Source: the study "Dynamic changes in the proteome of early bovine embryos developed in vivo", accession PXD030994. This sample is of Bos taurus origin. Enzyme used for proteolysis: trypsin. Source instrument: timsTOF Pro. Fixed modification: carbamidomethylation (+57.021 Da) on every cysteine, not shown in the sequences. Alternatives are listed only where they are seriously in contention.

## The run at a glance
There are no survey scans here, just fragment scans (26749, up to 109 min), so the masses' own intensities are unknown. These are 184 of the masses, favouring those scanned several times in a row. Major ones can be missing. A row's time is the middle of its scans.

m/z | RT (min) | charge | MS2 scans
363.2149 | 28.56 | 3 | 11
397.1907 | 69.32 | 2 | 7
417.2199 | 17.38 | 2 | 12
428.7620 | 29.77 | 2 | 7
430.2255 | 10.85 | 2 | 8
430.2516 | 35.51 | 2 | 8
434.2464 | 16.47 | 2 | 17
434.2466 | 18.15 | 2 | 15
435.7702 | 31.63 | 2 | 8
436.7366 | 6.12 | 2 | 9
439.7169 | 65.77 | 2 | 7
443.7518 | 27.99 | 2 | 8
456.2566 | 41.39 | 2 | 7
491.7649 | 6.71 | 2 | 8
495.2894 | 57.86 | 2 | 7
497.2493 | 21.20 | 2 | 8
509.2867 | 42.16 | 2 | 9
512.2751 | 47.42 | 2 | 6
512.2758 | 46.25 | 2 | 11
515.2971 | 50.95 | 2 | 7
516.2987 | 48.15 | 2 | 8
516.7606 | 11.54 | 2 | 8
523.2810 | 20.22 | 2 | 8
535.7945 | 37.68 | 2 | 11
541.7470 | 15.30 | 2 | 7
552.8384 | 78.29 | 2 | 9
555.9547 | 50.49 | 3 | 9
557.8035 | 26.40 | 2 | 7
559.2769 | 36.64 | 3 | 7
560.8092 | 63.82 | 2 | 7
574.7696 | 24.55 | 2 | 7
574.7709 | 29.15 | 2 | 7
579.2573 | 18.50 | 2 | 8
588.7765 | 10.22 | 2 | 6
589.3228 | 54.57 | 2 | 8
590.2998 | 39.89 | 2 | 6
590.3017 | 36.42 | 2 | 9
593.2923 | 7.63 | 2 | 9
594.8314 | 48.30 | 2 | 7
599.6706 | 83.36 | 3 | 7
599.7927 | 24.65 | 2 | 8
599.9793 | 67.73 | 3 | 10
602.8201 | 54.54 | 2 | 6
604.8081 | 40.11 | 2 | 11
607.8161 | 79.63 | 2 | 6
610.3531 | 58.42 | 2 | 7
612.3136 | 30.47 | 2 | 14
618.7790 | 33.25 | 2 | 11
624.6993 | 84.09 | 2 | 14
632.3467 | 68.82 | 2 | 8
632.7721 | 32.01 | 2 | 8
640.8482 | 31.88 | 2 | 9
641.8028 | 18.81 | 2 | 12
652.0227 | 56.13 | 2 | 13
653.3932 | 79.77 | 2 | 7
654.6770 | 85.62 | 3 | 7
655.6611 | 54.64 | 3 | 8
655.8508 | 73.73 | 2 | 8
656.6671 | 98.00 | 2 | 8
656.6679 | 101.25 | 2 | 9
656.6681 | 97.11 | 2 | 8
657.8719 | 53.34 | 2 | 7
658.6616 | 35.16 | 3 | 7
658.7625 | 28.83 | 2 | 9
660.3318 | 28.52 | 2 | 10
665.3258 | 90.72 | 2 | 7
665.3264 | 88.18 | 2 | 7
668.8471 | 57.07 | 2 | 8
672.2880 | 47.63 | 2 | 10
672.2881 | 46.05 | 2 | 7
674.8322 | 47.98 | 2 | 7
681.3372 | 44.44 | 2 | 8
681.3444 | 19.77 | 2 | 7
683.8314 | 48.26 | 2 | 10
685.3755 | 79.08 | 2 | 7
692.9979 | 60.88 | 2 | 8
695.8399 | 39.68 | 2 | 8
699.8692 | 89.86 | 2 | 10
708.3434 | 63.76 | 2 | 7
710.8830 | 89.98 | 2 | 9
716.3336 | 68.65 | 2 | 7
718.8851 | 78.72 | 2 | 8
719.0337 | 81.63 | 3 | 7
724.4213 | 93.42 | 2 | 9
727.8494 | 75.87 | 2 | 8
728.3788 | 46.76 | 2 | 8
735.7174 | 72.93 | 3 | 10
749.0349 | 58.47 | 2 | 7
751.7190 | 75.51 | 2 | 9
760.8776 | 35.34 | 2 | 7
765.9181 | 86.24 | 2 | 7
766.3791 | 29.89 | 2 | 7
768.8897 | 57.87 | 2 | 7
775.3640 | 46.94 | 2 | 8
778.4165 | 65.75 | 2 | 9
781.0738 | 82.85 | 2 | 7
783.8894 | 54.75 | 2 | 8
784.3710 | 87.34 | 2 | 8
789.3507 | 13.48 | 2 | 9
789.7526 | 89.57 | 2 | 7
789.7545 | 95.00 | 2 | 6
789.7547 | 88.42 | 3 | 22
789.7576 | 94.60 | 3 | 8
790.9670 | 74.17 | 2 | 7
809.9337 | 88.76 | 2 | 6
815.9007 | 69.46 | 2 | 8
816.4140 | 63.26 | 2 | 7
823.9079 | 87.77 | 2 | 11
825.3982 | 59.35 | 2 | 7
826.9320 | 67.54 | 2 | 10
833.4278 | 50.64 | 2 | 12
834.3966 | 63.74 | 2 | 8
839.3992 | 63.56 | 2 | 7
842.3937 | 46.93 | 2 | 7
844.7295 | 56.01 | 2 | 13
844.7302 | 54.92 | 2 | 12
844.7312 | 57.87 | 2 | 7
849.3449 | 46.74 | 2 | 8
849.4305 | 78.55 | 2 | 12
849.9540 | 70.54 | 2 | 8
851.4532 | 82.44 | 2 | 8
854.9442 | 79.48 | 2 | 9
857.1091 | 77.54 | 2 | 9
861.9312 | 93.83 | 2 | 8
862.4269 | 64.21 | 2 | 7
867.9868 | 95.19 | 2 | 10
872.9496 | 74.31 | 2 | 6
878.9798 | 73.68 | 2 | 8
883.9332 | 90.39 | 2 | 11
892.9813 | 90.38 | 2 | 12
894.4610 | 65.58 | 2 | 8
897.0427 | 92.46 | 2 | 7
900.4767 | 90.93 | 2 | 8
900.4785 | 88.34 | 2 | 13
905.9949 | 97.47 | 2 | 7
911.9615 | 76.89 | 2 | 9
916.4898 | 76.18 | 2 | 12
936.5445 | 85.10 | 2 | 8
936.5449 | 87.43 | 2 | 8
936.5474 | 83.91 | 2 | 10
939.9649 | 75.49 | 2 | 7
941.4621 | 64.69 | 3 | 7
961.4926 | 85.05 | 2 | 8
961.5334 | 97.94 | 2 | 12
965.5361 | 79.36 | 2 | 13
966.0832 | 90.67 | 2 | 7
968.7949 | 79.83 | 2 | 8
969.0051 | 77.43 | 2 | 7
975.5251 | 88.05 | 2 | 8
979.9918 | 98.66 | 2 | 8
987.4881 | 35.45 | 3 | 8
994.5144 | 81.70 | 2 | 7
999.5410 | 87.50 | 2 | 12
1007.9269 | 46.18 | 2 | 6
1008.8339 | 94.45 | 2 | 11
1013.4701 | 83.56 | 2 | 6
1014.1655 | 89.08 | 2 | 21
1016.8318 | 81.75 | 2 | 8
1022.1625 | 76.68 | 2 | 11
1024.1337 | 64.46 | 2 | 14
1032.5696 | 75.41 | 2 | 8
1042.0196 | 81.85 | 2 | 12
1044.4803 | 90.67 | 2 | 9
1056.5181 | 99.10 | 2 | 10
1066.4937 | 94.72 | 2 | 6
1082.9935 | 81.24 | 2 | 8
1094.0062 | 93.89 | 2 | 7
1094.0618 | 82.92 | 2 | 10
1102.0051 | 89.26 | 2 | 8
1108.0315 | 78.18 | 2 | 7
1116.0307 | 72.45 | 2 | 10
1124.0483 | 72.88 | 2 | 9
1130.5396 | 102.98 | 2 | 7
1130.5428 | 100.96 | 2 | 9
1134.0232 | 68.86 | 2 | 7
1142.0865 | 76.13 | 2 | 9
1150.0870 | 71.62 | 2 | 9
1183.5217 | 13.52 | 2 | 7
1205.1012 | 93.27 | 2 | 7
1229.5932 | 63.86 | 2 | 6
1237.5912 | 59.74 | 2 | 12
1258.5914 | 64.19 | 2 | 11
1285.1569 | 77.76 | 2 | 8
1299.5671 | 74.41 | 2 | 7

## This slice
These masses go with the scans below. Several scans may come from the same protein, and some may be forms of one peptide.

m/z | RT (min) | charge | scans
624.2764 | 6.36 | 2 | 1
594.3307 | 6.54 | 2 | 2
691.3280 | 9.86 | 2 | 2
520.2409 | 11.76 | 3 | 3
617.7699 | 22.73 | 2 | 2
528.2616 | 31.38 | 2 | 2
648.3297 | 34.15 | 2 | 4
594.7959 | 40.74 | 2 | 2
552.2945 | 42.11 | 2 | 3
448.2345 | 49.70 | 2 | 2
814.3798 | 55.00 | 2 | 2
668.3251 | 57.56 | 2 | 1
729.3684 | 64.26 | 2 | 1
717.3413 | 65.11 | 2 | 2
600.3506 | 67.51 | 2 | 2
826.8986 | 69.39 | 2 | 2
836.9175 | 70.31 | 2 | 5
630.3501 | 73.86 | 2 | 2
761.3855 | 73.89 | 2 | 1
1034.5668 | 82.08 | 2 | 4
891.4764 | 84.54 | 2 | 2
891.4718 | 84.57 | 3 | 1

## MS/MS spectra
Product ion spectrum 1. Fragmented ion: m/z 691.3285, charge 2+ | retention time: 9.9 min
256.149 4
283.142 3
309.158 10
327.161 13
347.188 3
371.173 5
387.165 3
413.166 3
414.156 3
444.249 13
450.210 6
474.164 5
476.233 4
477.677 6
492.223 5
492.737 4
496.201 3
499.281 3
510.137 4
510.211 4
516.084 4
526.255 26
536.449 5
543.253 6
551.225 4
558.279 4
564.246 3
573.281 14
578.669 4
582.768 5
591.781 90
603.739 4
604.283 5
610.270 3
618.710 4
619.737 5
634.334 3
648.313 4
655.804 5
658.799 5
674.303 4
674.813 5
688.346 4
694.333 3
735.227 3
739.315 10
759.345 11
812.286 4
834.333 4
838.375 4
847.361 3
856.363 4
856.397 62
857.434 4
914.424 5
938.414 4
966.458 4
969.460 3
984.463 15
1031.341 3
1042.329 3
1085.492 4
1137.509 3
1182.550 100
Fragment annotation: y3 = 347.188, y4 = 444.249, y5 = 573.281, y7 = 759.345, y8 = 856.397, y9 = 984.463, y9^2 = 492.737, y10 = 1085.492, y10^2 = 543.253, y11 = 1182.550, y11^2 = 591.781, y12^2 = 655.804, b5 = 526.255, b7 = 694.333, b9 = 938.414, y7-18^2 = 371.173, y8-18 = 838.375, y9-18 = 966.458, y11-18^2 = 582.768, int. QPT = 327.161, int. PADEP = 510.211
Peptide call: AQPTQPADEPAEK
Probability: 0.99

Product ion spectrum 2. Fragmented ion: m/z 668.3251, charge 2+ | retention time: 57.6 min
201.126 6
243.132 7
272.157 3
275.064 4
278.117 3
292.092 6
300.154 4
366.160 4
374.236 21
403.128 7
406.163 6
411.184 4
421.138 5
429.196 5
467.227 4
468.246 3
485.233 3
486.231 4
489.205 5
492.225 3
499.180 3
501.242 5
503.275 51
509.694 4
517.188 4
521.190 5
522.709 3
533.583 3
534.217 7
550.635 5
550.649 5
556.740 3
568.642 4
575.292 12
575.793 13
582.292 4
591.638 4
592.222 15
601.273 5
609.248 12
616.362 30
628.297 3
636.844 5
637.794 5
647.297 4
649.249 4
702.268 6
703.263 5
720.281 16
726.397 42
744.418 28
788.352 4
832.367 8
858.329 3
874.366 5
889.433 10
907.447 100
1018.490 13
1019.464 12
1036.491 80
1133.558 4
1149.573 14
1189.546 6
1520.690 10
Fragment annotation: y3 = 374.236, y4 = 503.275, y5 = 616.362, y6 = 744.418, y7 = 907.447, y8 = 1036.491, y9 = 1149.573, y9^2 = 575.292, b3 = 300.154, b4 = 429.196, b5 = 592.222, b6 = 720.281, b10 = 1189.546, y7-18 = 889.433, y8-18 = 1018.490, y8-17 = 1019.464, b4-18 = 411.184, b6-18 = 702.268, b6-17 = 703.263, a3 = 272.157, int. LE = 243.132, int. M(diox)Q = 292.092, int. EM(diox)Q-18 = 403.128, int. LEM(diox) = 406.163, int. EM(diox)Q = 421.138, int. QIEN = 485.233, int. DLEM(diox) = 521.190, int. LEM(diox)Q = 534.217, y9^2+i = 575.793
Peptide call: ADLEM(diox)QIENLK
Probability: 0.90

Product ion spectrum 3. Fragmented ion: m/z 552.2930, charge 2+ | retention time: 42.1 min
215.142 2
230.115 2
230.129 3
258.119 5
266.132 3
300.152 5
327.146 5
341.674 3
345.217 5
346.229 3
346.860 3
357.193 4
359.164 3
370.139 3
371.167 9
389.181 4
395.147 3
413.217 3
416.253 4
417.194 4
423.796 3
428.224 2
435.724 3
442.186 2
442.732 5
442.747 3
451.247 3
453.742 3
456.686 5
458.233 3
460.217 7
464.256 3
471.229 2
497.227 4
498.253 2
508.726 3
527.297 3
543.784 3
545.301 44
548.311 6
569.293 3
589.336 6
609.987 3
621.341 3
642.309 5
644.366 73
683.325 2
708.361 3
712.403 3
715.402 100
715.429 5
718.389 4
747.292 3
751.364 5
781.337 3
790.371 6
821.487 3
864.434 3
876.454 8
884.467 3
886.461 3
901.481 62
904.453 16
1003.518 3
Fragment annotation: y3 = 345.217, y4 = 416.253, y5 = 545.301, y6 = 644.366, y7 = 715.402, y8 = 901.481, y8^2 = 451.247, b3 = 389.181, b4 = 460.217, y5-18 = 527.297, y8-17 = 884.467, y8-17^2 = 442.732, b3-18 = 371.167, precursor-17^2 = 543.784, int. AVE = 300.152
Peptide call: TTWAVEAVAR
Probability: 0.90

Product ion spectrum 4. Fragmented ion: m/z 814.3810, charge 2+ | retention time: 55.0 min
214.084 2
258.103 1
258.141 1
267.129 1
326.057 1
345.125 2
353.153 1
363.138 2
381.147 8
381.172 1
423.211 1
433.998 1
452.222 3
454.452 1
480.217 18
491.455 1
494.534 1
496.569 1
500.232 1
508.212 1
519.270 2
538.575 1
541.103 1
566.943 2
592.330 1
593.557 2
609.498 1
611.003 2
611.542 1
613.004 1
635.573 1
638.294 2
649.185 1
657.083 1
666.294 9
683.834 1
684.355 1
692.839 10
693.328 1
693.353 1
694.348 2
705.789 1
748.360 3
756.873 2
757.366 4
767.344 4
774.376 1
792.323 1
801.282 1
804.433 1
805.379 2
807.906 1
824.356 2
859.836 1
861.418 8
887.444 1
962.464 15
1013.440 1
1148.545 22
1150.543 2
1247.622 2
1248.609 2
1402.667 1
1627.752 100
Fragment annotation: y4 = 519.270, y8 = 861.418, y9 = 962.464, y10 = 1148.545, y11 = 1247.622, y12^2 = 692.839, y13^2 = 756.873, b3 = 381.147, b4 = 480.217, b5 = 666.294, b6 = 767.344, b7 = 824.356, y12-18^2 = 683.834, y13-17^2 = 748.360, b3-18 = 363.138, a3 = 353.153, a4 = 452.222, precursor-18^2 = 805.379, precursor = 1627.752, int. HVW = 423.211
Peptide call: DQHVWTGGLDACLR
Probability: 0.99

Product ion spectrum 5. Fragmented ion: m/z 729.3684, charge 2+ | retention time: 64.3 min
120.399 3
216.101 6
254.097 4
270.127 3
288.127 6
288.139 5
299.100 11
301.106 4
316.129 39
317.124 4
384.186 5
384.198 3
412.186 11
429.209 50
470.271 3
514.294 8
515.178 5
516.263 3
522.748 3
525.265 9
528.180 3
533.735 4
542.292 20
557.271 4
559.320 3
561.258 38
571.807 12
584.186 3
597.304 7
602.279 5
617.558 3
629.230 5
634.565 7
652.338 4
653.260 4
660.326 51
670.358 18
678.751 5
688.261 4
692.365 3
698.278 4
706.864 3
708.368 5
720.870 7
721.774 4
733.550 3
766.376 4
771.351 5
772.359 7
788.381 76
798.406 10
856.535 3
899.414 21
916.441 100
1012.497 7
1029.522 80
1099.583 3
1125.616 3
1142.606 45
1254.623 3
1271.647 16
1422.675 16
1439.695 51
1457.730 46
Fragment annotation: y5 = 561.258, y6 = 660.326, y7 = 788.381, y8 = 916.441, y9 = 1029.522, y10 = 1142.606, y10^2 = 571.807, y11 = 1271.647, b2 = 316.129, b3 = 429.209, b4 = 542.292, b6 = 798.406, y7-17 = 771.351, y8-17 = 899.414, y9-17 = 1012.497, y11-17 = 1254.623, b5-18 = 652.338, a4 = 514.294, precursor = 1457.730
Peptide call: WELLQQVD(-h2o)TSTR
Probability: 0.60
Other candidates: WELLQQVDTST(-h2o)R [0.10]; WELLQQVDT(-h2o)STR [0.10]; WELLQQVDTS(-h2o)TR [0.10]
These differ only in where the modification sits.

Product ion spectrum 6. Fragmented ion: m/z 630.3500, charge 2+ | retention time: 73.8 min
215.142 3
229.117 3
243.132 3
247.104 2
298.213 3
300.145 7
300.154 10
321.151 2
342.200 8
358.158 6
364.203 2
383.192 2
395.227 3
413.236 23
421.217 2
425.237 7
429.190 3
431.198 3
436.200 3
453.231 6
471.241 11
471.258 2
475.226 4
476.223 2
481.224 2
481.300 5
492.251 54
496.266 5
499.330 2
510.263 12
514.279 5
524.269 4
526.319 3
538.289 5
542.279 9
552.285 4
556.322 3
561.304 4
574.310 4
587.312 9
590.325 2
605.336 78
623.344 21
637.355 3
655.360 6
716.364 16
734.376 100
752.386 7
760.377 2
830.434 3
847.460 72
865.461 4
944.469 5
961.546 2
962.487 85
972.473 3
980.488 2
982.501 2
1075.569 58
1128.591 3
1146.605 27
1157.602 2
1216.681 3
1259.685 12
Fragment annotation: y3 = 421.217, y4 = 492.251, y5 = 605.336, y6 = 734.376, y7 = 847.460, y8 = 962.487, y9 = 1075.569, y9^2 = 538.289, y10 = 1146.605, b3 = 298.213, b4 = 413.236, b5 = 526.319, b6 = 655.360, y2-17 = 321.151, y4-17 = 475.226, y6-18 = 716.364, y7-17 = 830.434, y8-18 = 944.469, y10-18 = 1128.591, b4-18 = 395.227, b6-18 = 637.355, precursor = 1259.685, int. LD = 229.117, int. LE = 243.132, int. T(-h2o)Y = 247.104, int. ALD = 300.154, int. LDL = 342.200, int. DLE = 358.158, int. LDLE = 471.241
Peptide call: LALDLEIAT(-h2o)YR
Probability: 0.85
Other candidates: LALDIEIAT(-h2o)YR [0.05]
The sequence fits with Ile and with Leu.

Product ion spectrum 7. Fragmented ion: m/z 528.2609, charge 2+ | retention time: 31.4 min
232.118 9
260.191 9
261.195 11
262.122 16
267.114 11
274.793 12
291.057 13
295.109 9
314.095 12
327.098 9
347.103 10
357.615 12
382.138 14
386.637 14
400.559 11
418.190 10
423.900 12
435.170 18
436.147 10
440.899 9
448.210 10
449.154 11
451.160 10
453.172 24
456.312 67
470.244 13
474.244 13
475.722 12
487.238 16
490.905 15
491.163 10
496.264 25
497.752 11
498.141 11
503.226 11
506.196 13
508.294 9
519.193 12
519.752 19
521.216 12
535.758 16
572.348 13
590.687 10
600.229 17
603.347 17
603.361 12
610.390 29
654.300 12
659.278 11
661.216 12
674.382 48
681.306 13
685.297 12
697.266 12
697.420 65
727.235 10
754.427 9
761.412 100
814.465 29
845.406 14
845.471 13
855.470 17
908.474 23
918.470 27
Fragment annotation: y2 = 260.191, y4 = 456.312, y5 = 603.347, y6 = 674.382, y7 = 761.412, y8 = 908.474, b2 = 295.109, b3 = 382.138, b4 = 453.172, b6 = 697.266, y7-64 = 697.420, a2 = 267.114, precursor-64^2 = 496.264, precursor-17^2 = 519.752
Peptide call: M(ox)FSAM(ox)PVIK
Probability: 0.99

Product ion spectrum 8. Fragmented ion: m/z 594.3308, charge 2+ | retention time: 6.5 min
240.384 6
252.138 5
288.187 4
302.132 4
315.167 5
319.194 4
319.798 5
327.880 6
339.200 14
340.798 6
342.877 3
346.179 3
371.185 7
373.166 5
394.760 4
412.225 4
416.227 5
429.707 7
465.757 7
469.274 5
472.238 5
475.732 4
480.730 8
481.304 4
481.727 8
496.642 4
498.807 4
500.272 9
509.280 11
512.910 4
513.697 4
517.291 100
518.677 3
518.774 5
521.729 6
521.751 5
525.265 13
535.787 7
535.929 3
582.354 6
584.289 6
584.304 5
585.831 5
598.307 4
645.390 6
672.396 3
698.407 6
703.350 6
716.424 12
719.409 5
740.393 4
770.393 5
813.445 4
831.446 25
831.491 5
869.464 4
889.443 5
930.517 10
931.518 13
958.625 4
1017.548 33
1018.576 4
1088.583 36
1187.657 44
Fragment annotation: y3 = 319.194, y5 = 517.291, y6 = 645.390, y7 = 716.424, y8 = 831.446, y8^2 = 416.227, y9 = 930.517, y9^2 = 465.757, y10 = 1017.548, y10^2 = 509.280, y11 = 1088.583, b5 = 472.238, b9 = 869.464, y5-17 = 500.272, y7-18 = 698.407, y8-18 = 813.445, y11-18^2 = 535.787, b4-18 = 339.200, b6-18 = 525.265, precursor = 1187.657, int. SVD = 302.132, int. ASVD = 373.166
Peptide call: VASVDAKPTATK
Probability: 0.99

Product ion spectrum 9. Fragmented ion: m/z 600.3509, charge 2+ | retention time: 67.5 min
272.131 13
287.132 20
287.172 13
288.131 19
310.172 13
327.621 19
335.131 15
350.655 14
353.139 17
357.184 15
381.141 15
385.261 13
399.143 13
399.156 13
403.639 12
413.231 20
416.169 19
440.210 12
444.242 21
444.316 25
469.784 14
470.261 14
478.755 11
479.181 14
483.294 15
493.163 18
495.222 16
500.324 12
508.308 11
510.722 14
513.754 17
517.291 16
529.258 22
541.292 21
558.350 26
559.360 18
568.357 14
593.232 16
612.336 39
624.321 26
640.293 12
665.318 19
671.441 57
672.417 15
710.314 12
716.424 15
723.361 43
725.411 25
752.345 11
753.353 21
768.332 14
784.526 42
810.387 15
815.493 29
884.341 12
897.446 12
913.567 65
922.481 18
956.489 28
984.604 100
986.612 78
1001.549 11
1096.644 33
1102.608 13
Fragment annotation: y4 = 444.316, y6 = 671.441, y7 = 784.526, y8 = 913.567, y9 = 984.604, b3 = 287.132, b5 = 529.258, b8-17 = 810.387, int. EIIN = 470.261
Peptide call: SQAEIINAILK
Probability: 0.99

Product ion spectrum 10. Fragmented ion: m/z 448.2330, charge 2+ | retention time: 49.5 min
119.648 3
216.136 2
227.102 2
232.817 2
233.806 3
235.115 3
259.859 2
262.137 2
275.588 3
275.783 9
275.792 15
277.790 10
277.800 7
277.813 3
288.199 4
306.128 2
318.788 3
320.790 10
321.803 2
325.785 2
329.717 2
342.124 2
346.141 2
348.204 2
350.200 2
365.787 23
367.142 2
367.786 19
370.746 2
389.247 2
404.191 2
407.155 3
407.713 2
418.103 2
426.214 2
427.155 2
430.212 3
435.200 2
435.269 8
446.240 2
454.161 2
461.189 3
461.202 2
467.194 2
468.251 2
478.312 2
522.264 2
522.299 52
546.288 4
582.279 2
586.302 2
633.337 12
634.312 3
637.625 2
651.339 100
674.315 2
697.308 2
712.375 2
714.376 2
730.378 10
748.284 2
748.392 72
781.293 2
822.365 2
Fragment annotation: y2 = 288.199, y3 = 435.269, y4 = 522.299, y5 = 651.339, y6 = 748.392, b4 = 461.202, y5-18 = 633.337, y5-17 = 634.312, y6-18 = 730.378, int. PE = 227.102
Peptide call: FPESFLR
Probability: 0.99

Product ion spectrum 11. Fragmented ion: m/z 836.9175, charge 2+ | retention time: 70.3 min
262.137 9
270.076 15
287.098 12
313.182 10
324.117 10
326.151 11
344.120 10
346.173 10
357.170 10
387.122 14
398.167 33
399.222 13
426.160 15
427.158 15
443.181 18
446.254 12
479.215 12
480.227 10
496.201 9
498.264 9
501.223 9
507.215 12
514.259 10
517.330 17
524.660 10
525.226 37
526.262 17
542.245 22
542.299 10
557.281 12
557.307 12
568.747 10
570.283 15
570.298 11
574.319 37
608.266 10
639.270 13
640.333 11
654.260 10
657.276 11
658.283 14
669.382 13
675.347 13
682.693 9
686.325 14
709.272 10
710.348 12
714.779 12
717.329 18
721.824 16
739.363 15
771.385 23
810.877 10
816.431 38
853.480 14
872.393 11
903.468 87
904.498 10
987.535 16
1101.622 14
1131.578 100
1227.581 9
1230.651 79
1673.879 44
Fragment annotation: y4 = 446.254, y5 = 574.319, y7 = 816.431, y8 = 903.468, y10 = 1131.578, y11 = 1230.651, b3 = 287.098, b4 = 344.120, b5 = 443.181, b6 = 542.245, b7 = 657.276, b12 = 1227.581, y5-17 = 557.281, y6-18 = 669.382, y15-17^2 = 771.385, b3-17 = 270.076, b5-17 = 426.160, b6-17 = 525.226, b7-18 = 639.270, a6 = 514.259
Peptide call: NGDGVVDISELQEGLK
Probability: 0.99

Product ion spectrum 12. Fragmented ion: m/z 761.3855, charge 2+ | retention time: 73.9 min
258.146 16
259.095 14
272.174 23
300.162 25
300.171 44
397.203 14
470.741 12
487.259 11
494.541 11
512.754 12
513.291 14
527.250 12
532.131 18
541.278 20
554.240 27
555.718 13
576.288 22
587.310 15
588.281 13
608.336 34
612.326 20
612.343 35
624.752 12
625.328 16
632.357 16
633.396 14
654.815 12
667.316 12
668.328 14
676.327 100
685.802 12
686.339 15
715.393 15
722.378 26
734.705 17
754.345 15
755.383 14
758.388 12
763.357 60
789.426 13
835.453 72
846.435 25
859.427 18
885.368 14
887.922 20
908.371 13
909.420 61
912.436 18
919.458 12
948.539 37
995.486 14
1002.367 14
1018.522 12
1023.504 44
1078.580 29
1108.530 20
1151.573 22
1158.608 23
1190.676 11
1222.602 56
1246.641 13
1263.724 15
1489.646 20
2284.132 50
Fragment annotation: y6 = 676.327, y7 = 763.357, y9 = 1023.504, y10 = 1151.573, y10^2 = 576.288, y11 = 1222.602, b2 = 300.171, b5 = 612.343, b7 = 846.435, y6-64 = 612.326, y11-64 = 1158.608, a2 = 272.174
Peptide call: LWAQLFSPGVEM(ox)K
Probability: 0.99
Likely also present: EEALELINGYIQK (2+, m/z 760.40): y5 = 608.336, y6 = 722.378, y7 = 835.453, y8 = 948.539

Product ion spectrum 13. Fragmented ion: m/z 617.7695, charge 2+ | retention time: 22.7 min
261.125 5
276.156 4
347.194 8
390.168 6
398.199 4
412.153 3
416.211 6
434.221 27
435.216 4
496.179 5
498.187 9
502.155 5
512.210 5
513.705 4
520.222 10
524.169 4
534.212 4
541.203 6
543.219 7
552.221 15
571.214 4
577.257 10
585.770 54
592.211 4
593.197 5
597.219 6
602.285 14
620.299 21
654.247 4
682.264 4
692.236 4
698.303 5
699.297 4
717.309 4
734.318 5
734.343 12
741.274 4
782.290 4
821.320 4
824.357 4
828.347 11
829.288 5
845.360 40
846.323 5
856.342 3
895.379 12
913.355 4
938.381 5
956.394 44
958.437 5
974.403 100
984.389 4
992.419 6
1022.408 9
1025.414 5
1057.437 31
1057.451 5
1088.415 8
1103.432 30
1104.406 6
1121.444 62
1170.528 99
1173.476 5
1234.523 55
Fragment annotation: nothing assigned
Peptide call: none found

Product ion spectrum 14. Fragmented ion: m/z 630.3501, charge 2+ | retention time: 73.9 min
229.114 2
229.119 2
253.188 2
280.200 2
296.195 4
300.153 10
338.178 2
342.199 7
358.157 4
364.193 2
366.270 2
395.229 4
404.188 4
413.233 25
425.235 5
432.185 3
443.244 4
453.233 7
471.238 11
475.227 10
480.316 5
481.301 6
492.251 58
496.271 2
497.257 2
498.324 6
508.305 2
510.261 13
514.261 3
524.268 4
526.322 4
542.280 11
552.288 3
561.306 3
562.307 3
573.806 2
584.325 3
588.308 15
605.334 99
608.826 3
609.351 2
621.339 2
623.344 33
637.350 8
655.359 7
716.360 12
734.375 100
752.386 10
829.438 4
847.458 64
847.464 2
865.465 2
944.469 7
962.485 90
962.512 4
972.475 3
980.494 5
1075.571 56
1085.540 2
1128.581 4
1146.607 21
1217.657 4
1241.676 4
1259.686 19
Fragment annotation: y2 = 338.178, y4 = 492.251, y5 = 605.334, y6 = 734.375, y7 = 847.464, y8 = 962.485, y9 = 1075.571, y10 = 1146.607, y10^2 = 573.806, b4 = 413.233, b5 = 526.322, b6 = 655.359, y3-17 = 404.188, y4-17 = 475.227, y5-17 = 588.308, y6-18 = 716.360, y8-18 = 944.469, b3-18 = 280.200, b4-18 = 395.229, b5-18 = 508.305, b6-18 = 637.350, a5 = 498.324, precursor-18^2 = 621.339, precursor = 1259.686, int. LD = 229.114, int. ALD = 300.153, int. LDI = 342.199, int. DIE = 358.157, int. LDIE = 471.238
Peptide call: LALDIEIAT(-h2o)YR
Probability: 0.90

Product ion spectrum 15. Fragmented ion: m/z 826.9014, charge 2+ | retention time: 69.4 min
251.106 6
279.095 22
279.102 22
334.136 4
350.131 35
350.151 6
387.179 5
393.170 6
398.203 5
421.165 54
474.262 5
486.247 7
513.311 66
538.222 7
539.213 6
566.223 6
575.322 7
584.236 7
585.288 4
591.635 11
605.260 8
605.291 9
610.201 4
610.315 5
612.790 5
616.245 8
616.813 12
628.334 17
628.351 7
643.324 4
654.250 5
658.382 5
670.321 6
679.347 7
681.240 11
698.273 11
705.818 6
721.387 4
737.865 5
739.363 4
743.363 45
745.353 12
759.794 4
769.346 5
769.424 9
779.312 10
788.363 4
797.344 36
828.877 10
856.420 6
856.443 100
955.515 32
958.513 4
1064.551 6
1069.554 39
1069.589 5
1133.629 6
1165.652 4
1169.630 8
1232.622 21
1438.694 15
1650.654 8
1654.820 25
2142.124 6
Fragment annotation: y4 = 513.311, y5 = 628.334, y6 = 743.363, y7 = 856.443, y8 = 955.515, y9 = 1069.554, y10 = 1232.622, y10^2 = 616.813, b2 = 279.095, b3 = 350.131, b4 = 421.165, b5 = 584.236, b6 = 698.273, b7 = 797.344, y11-18^2 = 643.324, b5-18 = 566.223, b6-17 = 681.240, a7 = 769.346
Peptide call: DYAAYNVLDDPQLR
Probability: 0.90

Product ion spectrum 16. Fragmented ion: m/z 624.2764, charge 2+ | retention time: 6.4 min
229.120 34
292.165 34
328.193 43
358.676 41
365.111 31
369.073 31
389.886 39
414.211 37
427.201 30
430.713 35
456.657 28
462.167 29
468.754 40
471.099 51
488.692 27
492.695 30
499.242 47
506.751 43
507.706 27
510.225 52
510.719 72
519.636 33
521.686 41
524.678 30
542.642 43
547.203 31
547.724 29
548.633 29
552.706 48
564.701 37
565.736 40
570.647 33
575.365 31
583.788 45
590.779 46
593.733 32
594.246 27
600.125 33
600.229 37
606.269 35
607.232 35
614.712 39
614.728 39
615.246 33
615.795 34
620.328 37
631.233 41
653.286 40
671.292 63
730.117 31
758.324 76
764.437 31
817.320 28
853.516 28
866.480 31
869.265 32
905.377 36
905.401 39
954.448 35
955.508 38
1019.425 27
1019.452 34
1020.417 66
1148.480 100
Fragment annotation: y5 = 671.292, y6 = 758.324, y7 = 905.401, y8 = 1019.452, y8^2 = 510.225, y9 = 1148.480, b2 = 229.120, y5-18 = 653.286, y9-18^2 = 565.736
Peptide call: VENFSEEHEK
Probability: 0.99

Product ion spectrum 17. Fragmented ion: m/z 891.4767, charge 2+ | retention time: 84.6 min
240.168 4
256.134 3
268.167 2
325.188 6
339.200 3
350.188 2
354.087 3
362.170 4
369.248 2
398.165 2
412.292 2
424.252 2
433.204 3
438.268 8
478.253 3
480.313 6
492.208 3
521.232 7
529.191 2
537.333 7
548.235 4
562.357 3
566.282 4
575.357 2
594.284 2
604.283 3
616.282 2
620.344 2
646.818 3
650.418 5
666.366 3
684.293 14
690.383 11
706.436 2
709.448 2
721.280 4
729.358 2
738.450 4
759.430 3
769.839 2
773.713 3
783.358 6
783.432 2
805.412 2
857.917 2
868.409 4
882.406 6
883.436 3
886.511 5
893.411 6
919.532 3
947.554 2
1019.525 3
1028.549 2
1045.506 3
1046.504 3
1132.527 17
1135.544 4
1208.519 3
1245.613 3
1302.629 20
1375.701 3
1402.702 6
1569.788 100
Fragment annotation: y4 = 521.232, y5 = 684.293, y6 = 783.358, y8 = 1045.506, y9 = 1132.527, y10 = 1245.613, y11 = 1302.629, y14 = 1569.788, b5 = 480.313, b6 = 537.333, b7 = 650.418, int. PAVGI = 438.268, y8+i = 1046.504
Peptide call: VLPAVGISYVVYENMK
Probability: 0.99

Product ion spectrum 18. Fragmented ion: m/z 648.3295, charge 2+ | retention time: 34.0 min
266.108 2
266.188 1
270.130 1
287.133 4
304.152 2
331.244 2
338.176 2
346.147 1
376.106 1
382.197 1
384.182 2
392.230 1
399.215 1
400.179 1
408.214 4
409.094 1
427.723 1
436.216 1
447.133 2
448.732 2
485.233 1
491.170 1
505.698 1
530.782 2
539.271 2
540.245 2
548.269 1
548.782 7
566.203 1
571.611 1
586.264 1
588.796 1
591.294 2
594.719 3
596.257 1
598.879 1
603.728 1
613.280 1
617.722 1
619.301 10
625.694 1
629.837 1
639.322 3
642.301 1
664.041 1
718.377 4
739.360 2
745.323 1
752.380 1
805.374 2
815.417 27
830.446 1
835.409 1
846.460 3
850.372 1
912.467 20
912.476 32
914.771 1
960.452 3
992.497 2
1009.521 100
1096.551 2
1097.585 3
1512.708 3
Fragment annotation: y5 = 619.301, y6 = 718.377, y7 = 815.417, y7^2 = 408.214, y8 = 912.476, y9 = 1009.521, y10 = 1096.551, y10^2 = 548.782, b4 = 287.133, b5 = 384.182, y7-18^2 = 399.215, y9-17 = 992.497, precursor-18^2 = 639.322
Peptide call: AGASPPPVSELDR
Probability: 0.99

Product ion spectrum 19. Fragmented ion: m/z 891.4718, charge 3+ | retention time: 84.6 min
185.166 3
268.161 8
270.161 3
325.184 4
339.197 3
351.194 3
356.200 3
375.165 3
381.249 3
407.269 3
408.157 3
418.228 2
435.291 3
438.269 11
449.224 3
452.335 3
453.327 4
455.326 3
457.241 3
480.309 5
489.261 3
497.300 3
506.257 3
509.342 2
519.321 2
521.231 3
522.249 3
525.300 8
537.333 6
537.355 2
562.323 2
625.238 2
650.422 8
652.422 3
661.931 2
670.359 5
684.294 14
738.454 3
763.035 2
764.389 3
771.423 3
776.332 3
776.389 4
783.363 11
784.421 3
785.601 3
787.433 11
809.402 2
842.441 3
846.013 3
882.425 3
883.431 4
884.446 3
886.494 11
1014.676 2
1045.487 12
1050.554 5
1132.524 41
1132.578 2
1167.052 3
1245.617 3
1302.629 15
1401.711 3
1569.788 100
Fragment annotation: y4 = 521.231, y5 = 684.294, y6 = 783.363, y7 = 882.425, y8 = 1045.487, y9 = 1132.524, y10 = 1245.617, y11 = 1302.629, y12 = 1401.711, y14 = 1569.788, y3-17 = 375.165, y14-18^2 = 776.389, b4-18 = 351.194, int. PAV = 268.161, int. PAVG = 325.184, int. VLPA = 381.249, int. PAVGI = 438.269, int. PAVGIS = 525.300, y7+i = 883.431
Peptide call: GITPNFMKVLPAVGISYVVYENMK at M+2
Probability: 0.90

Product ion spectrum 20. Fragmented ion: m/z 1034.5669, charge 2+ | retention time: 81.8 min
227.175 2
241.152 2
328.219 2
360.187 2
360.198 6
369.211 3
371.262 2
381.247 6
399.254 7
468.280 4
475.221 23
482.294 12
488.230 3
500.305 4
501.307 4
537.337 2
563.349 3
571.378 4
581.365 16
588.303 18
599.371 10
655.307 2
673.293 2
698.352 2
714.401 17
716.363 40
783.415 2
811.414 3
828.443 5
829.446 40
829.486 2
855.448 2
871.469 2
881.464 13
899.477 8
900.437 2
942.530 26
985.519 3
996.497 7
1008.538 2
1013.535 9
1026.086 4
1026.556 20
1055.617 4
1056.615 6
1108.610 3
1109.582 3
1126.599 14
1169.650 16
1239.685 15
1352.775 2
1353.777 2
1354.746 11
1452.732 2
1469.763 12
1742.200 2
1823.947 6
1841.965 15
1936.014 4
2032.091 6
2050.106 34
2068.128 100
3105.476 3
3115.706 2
Fragment annotation: y3 = 360.198, y4 = 475.221, y5 = 588.303, y6 = 716.363, y7 = 829.446, y8 = 942.530, y9 = 1055.617, y10 = 1169.650, y12 = 1354.746, y13 = 1469.763, y17 = 1841.965, b2 = 227.175, b3 = 328.219, b4 = 399.254, b5 = 500.305, b6 = 599.371, b7 = 714.401, b8 = 828.443, b9 = 899.477, b10 = 1013.535, b11 = 1126.599, b12 = 1239.685, b13 = 1352.775, y6-18 = 698.352, y13-17 = 1452.732, y17-18 = 1823.947, b4-18 = 381.247, b5-18 = 482.294, b6-18 = 581.365, b8-17 = 811.414, b9-18 = 881.464, b10-17 = 996.497, b11-18 = 1108.610, b11-17 = 1109.582, a4 = 371.262, a6 = 571.378, a10 = 985.519, precursor = 2068.128, b13+i = 1353.777
Peptide call: ILTATVDNANILLQIDNAR
Probability: 0.99

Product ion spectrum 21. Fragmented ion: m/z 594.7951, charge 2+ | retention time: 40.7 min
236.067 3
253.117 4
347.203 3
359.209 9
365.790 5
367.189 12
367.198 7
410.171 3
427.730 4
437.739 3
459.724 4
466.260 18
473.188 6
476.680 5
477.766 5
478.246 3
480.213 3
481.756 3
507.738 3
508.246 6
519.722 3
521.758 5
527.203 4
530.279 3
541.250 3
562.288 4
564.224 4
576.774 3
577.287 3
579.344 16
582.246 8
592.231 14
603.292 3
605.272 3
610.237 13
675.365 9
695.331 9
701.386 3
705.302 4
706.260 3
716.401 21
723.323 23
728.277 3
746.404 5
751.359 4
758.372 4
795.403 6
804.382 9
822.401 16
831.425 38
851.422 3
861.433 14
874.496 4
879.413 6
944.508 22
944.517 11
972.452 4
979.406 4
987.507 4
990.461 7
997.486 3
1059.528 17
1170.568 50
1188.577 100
Fragment annotation: y3 = 367.198, y4 = 466.260, y5 = 579.344, y6 = 716.401, y7 = 831.425, y8 = 944.517, y9 = 1059.528, y9^2 = 530.279, b4 = 473.188, b5 = 610.237, b6 = 723.323, b7 = 822.401, b8 = 879.413, y9-17^2 = 521.758, b5-18 = 592.231, b6-18 = 705.302, b7-18 = 804.382, a5 = 582.246, a6 = 695.331, a8 = 851.422, precursor = 1188.577
Peptide call: EDLDHLVGYK
Probability: 0.99

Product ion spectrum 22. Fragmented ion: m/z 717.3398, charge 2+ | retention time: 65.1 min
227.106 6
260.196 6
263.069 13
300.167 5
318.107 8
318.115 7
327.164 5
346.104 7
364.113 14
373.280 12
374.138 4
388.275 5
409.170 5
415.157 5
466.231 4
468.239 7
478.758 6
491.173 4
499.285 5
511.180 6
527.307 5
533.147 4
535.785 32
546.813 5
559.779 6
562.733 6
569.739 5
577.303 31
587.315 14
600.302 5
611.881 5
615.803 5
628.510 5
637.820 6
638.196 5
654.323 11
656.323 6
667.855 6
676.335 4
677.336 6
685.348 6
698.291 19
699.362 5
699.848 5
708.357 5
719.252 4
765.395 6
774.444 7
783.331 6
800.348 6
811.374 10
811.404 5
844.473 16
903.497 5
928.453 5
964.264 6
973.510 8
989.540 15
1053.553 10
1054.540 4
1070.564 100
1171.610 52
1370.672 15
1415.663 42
Fragment annotation: y2 = 260.196, y3 = 373.280, y7 = 844.473, y8 = 973.510, y9 = 1070.564, y9^2 = 535.785, y10 = 1171.610, b2 = 263.069, b3 = 364.113, y9-17 = 1053.553, y10-18^2 = 577.303, b3-18 = 346.104, int. PEQL = 468.239, int. PEQLDD = 698.291
Peptide call: DM(ox)TPEQLDDILK
Probability: 0.99

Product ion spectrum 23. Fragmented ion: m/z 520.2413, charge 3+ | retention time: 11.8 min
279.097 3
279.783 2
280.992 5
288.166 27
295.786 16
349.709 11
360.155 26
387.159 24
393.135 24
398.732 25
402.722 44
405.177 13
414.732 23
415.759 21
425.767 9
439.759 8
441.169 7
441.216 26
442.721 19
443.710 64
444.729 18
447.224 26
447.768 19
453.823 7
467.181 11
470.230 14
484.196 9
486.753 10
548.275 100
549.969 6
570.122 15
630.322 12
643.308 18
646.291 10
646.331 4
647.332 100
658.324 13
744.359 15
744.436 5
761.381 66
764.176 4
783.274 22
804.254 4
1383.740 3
Fragment annotation: nothing assigned
Peptide call: none found

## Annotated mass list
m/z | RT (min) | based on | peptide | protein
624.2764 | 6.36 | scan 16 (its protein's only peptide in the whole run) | VENFSEEHEK | WAPL (rests on one peptide)
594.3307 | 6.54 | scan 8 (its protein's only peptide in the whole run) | VASVDAKPTATK | H1-1 (rests on one peptide)
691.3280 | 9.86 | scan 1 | AQPTQPADEPAEK | PSMA1
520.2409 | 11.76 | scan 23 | not assigned | -
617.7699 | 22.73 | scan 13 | not assigned | -
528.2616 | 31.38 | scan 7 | M(ox)FSAM(ox)PVIK | GAS6
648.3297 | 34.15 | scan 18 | AGASPPPVSELDR | TMEM160
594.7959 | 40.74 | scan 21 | EDLDHLVGYK | NUDT15
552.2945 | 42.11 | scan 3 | TTWAVEAVAR | GAS6
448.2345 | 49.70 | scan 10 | FPESFLR | TLE6
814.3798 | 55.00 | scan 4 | DQHVWTGGLDACLR | TLE6
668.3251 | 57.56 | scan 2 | ADLEM(diox)QIENLK | KRT17 of Homo sapiens (or a close relative), a contaminant
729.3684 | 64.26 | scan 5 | WELLQQVD(-h2o)TSTR (site uncertain) | KRT1 of Homo sapiens (or a close relative), a contaminant
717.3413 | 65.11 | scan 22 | DM(ox)TPEQLDDILK | ATP1A1
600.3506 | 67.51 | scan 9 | SQAEIINAILK | HEATR3
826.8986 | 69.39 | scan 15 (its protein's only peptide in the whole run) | DYAAYNVLDDPQLR | GLRX5 (rests on one peptide)
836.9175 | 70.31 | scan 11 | NGDGVVDISELQEGLK | SLC25A24
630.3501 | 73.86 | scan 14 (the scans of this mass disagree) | LALDIEIAT(-h2o)YR | KRT1 of Homo sapiens (or a close relative), a contaminant
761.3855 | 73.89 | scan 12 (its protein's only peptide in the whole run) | LWAQLFSPGVEM(ox)K | Uncharacterized protein KIAA2013 homolog (Q2KHV9) (rests on one peptide)
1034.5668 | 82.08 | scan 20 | ILTATVDNANILLQIDNAR | KRT17 of Homo sapiens (or a close relative), a contaminant
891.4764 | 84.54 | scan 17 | VLPAVGISYVVYENMK | SLC25A24
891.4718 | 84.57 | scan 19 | GITPNFMKVLPAVGISYVVYENMK at M+2 | SLC25A24

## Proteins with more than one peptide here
- Scans 2 and 20: 2 peptides of Keratin, type I cytoskeletal 17 (KRT17, Q04695, Homo sapiens), a common contaminant. These scans cover residues 145-163 and 202-212 of its 432 residues.
- Scans 3 and 7: 2 peptides of Growth arrest-specific protein 6 (GAS6, A0AAA9SCN2). These scans cover residues 295-303 and 498-507 of its 671 residues.
- Scans 4 and 10: 2 peptides of Transducin-like enhancer protein 6 (TLE6, A0AAA9ST08). These scans cover residues 355-361 and 463-476 of its 604 residues.
- Scans 5, 6 and 14: 3 peptides of Keratin, type II cytoskeletal 1 (KRT1, P04264, Homo sapiens), a common contaminant. These scans cover residues 212-223 and 473-483 of its 644 residues. 2 of the peptides could also come from a close relative.
- Scans 11, 17 and 19: 3 peptides of Mitochondrial adenyl nucleotide antiporter SLC25A24 (SLC25A24, A5PJZ1). These scans cover residues 34-49 and 446-469 of its 477 residues.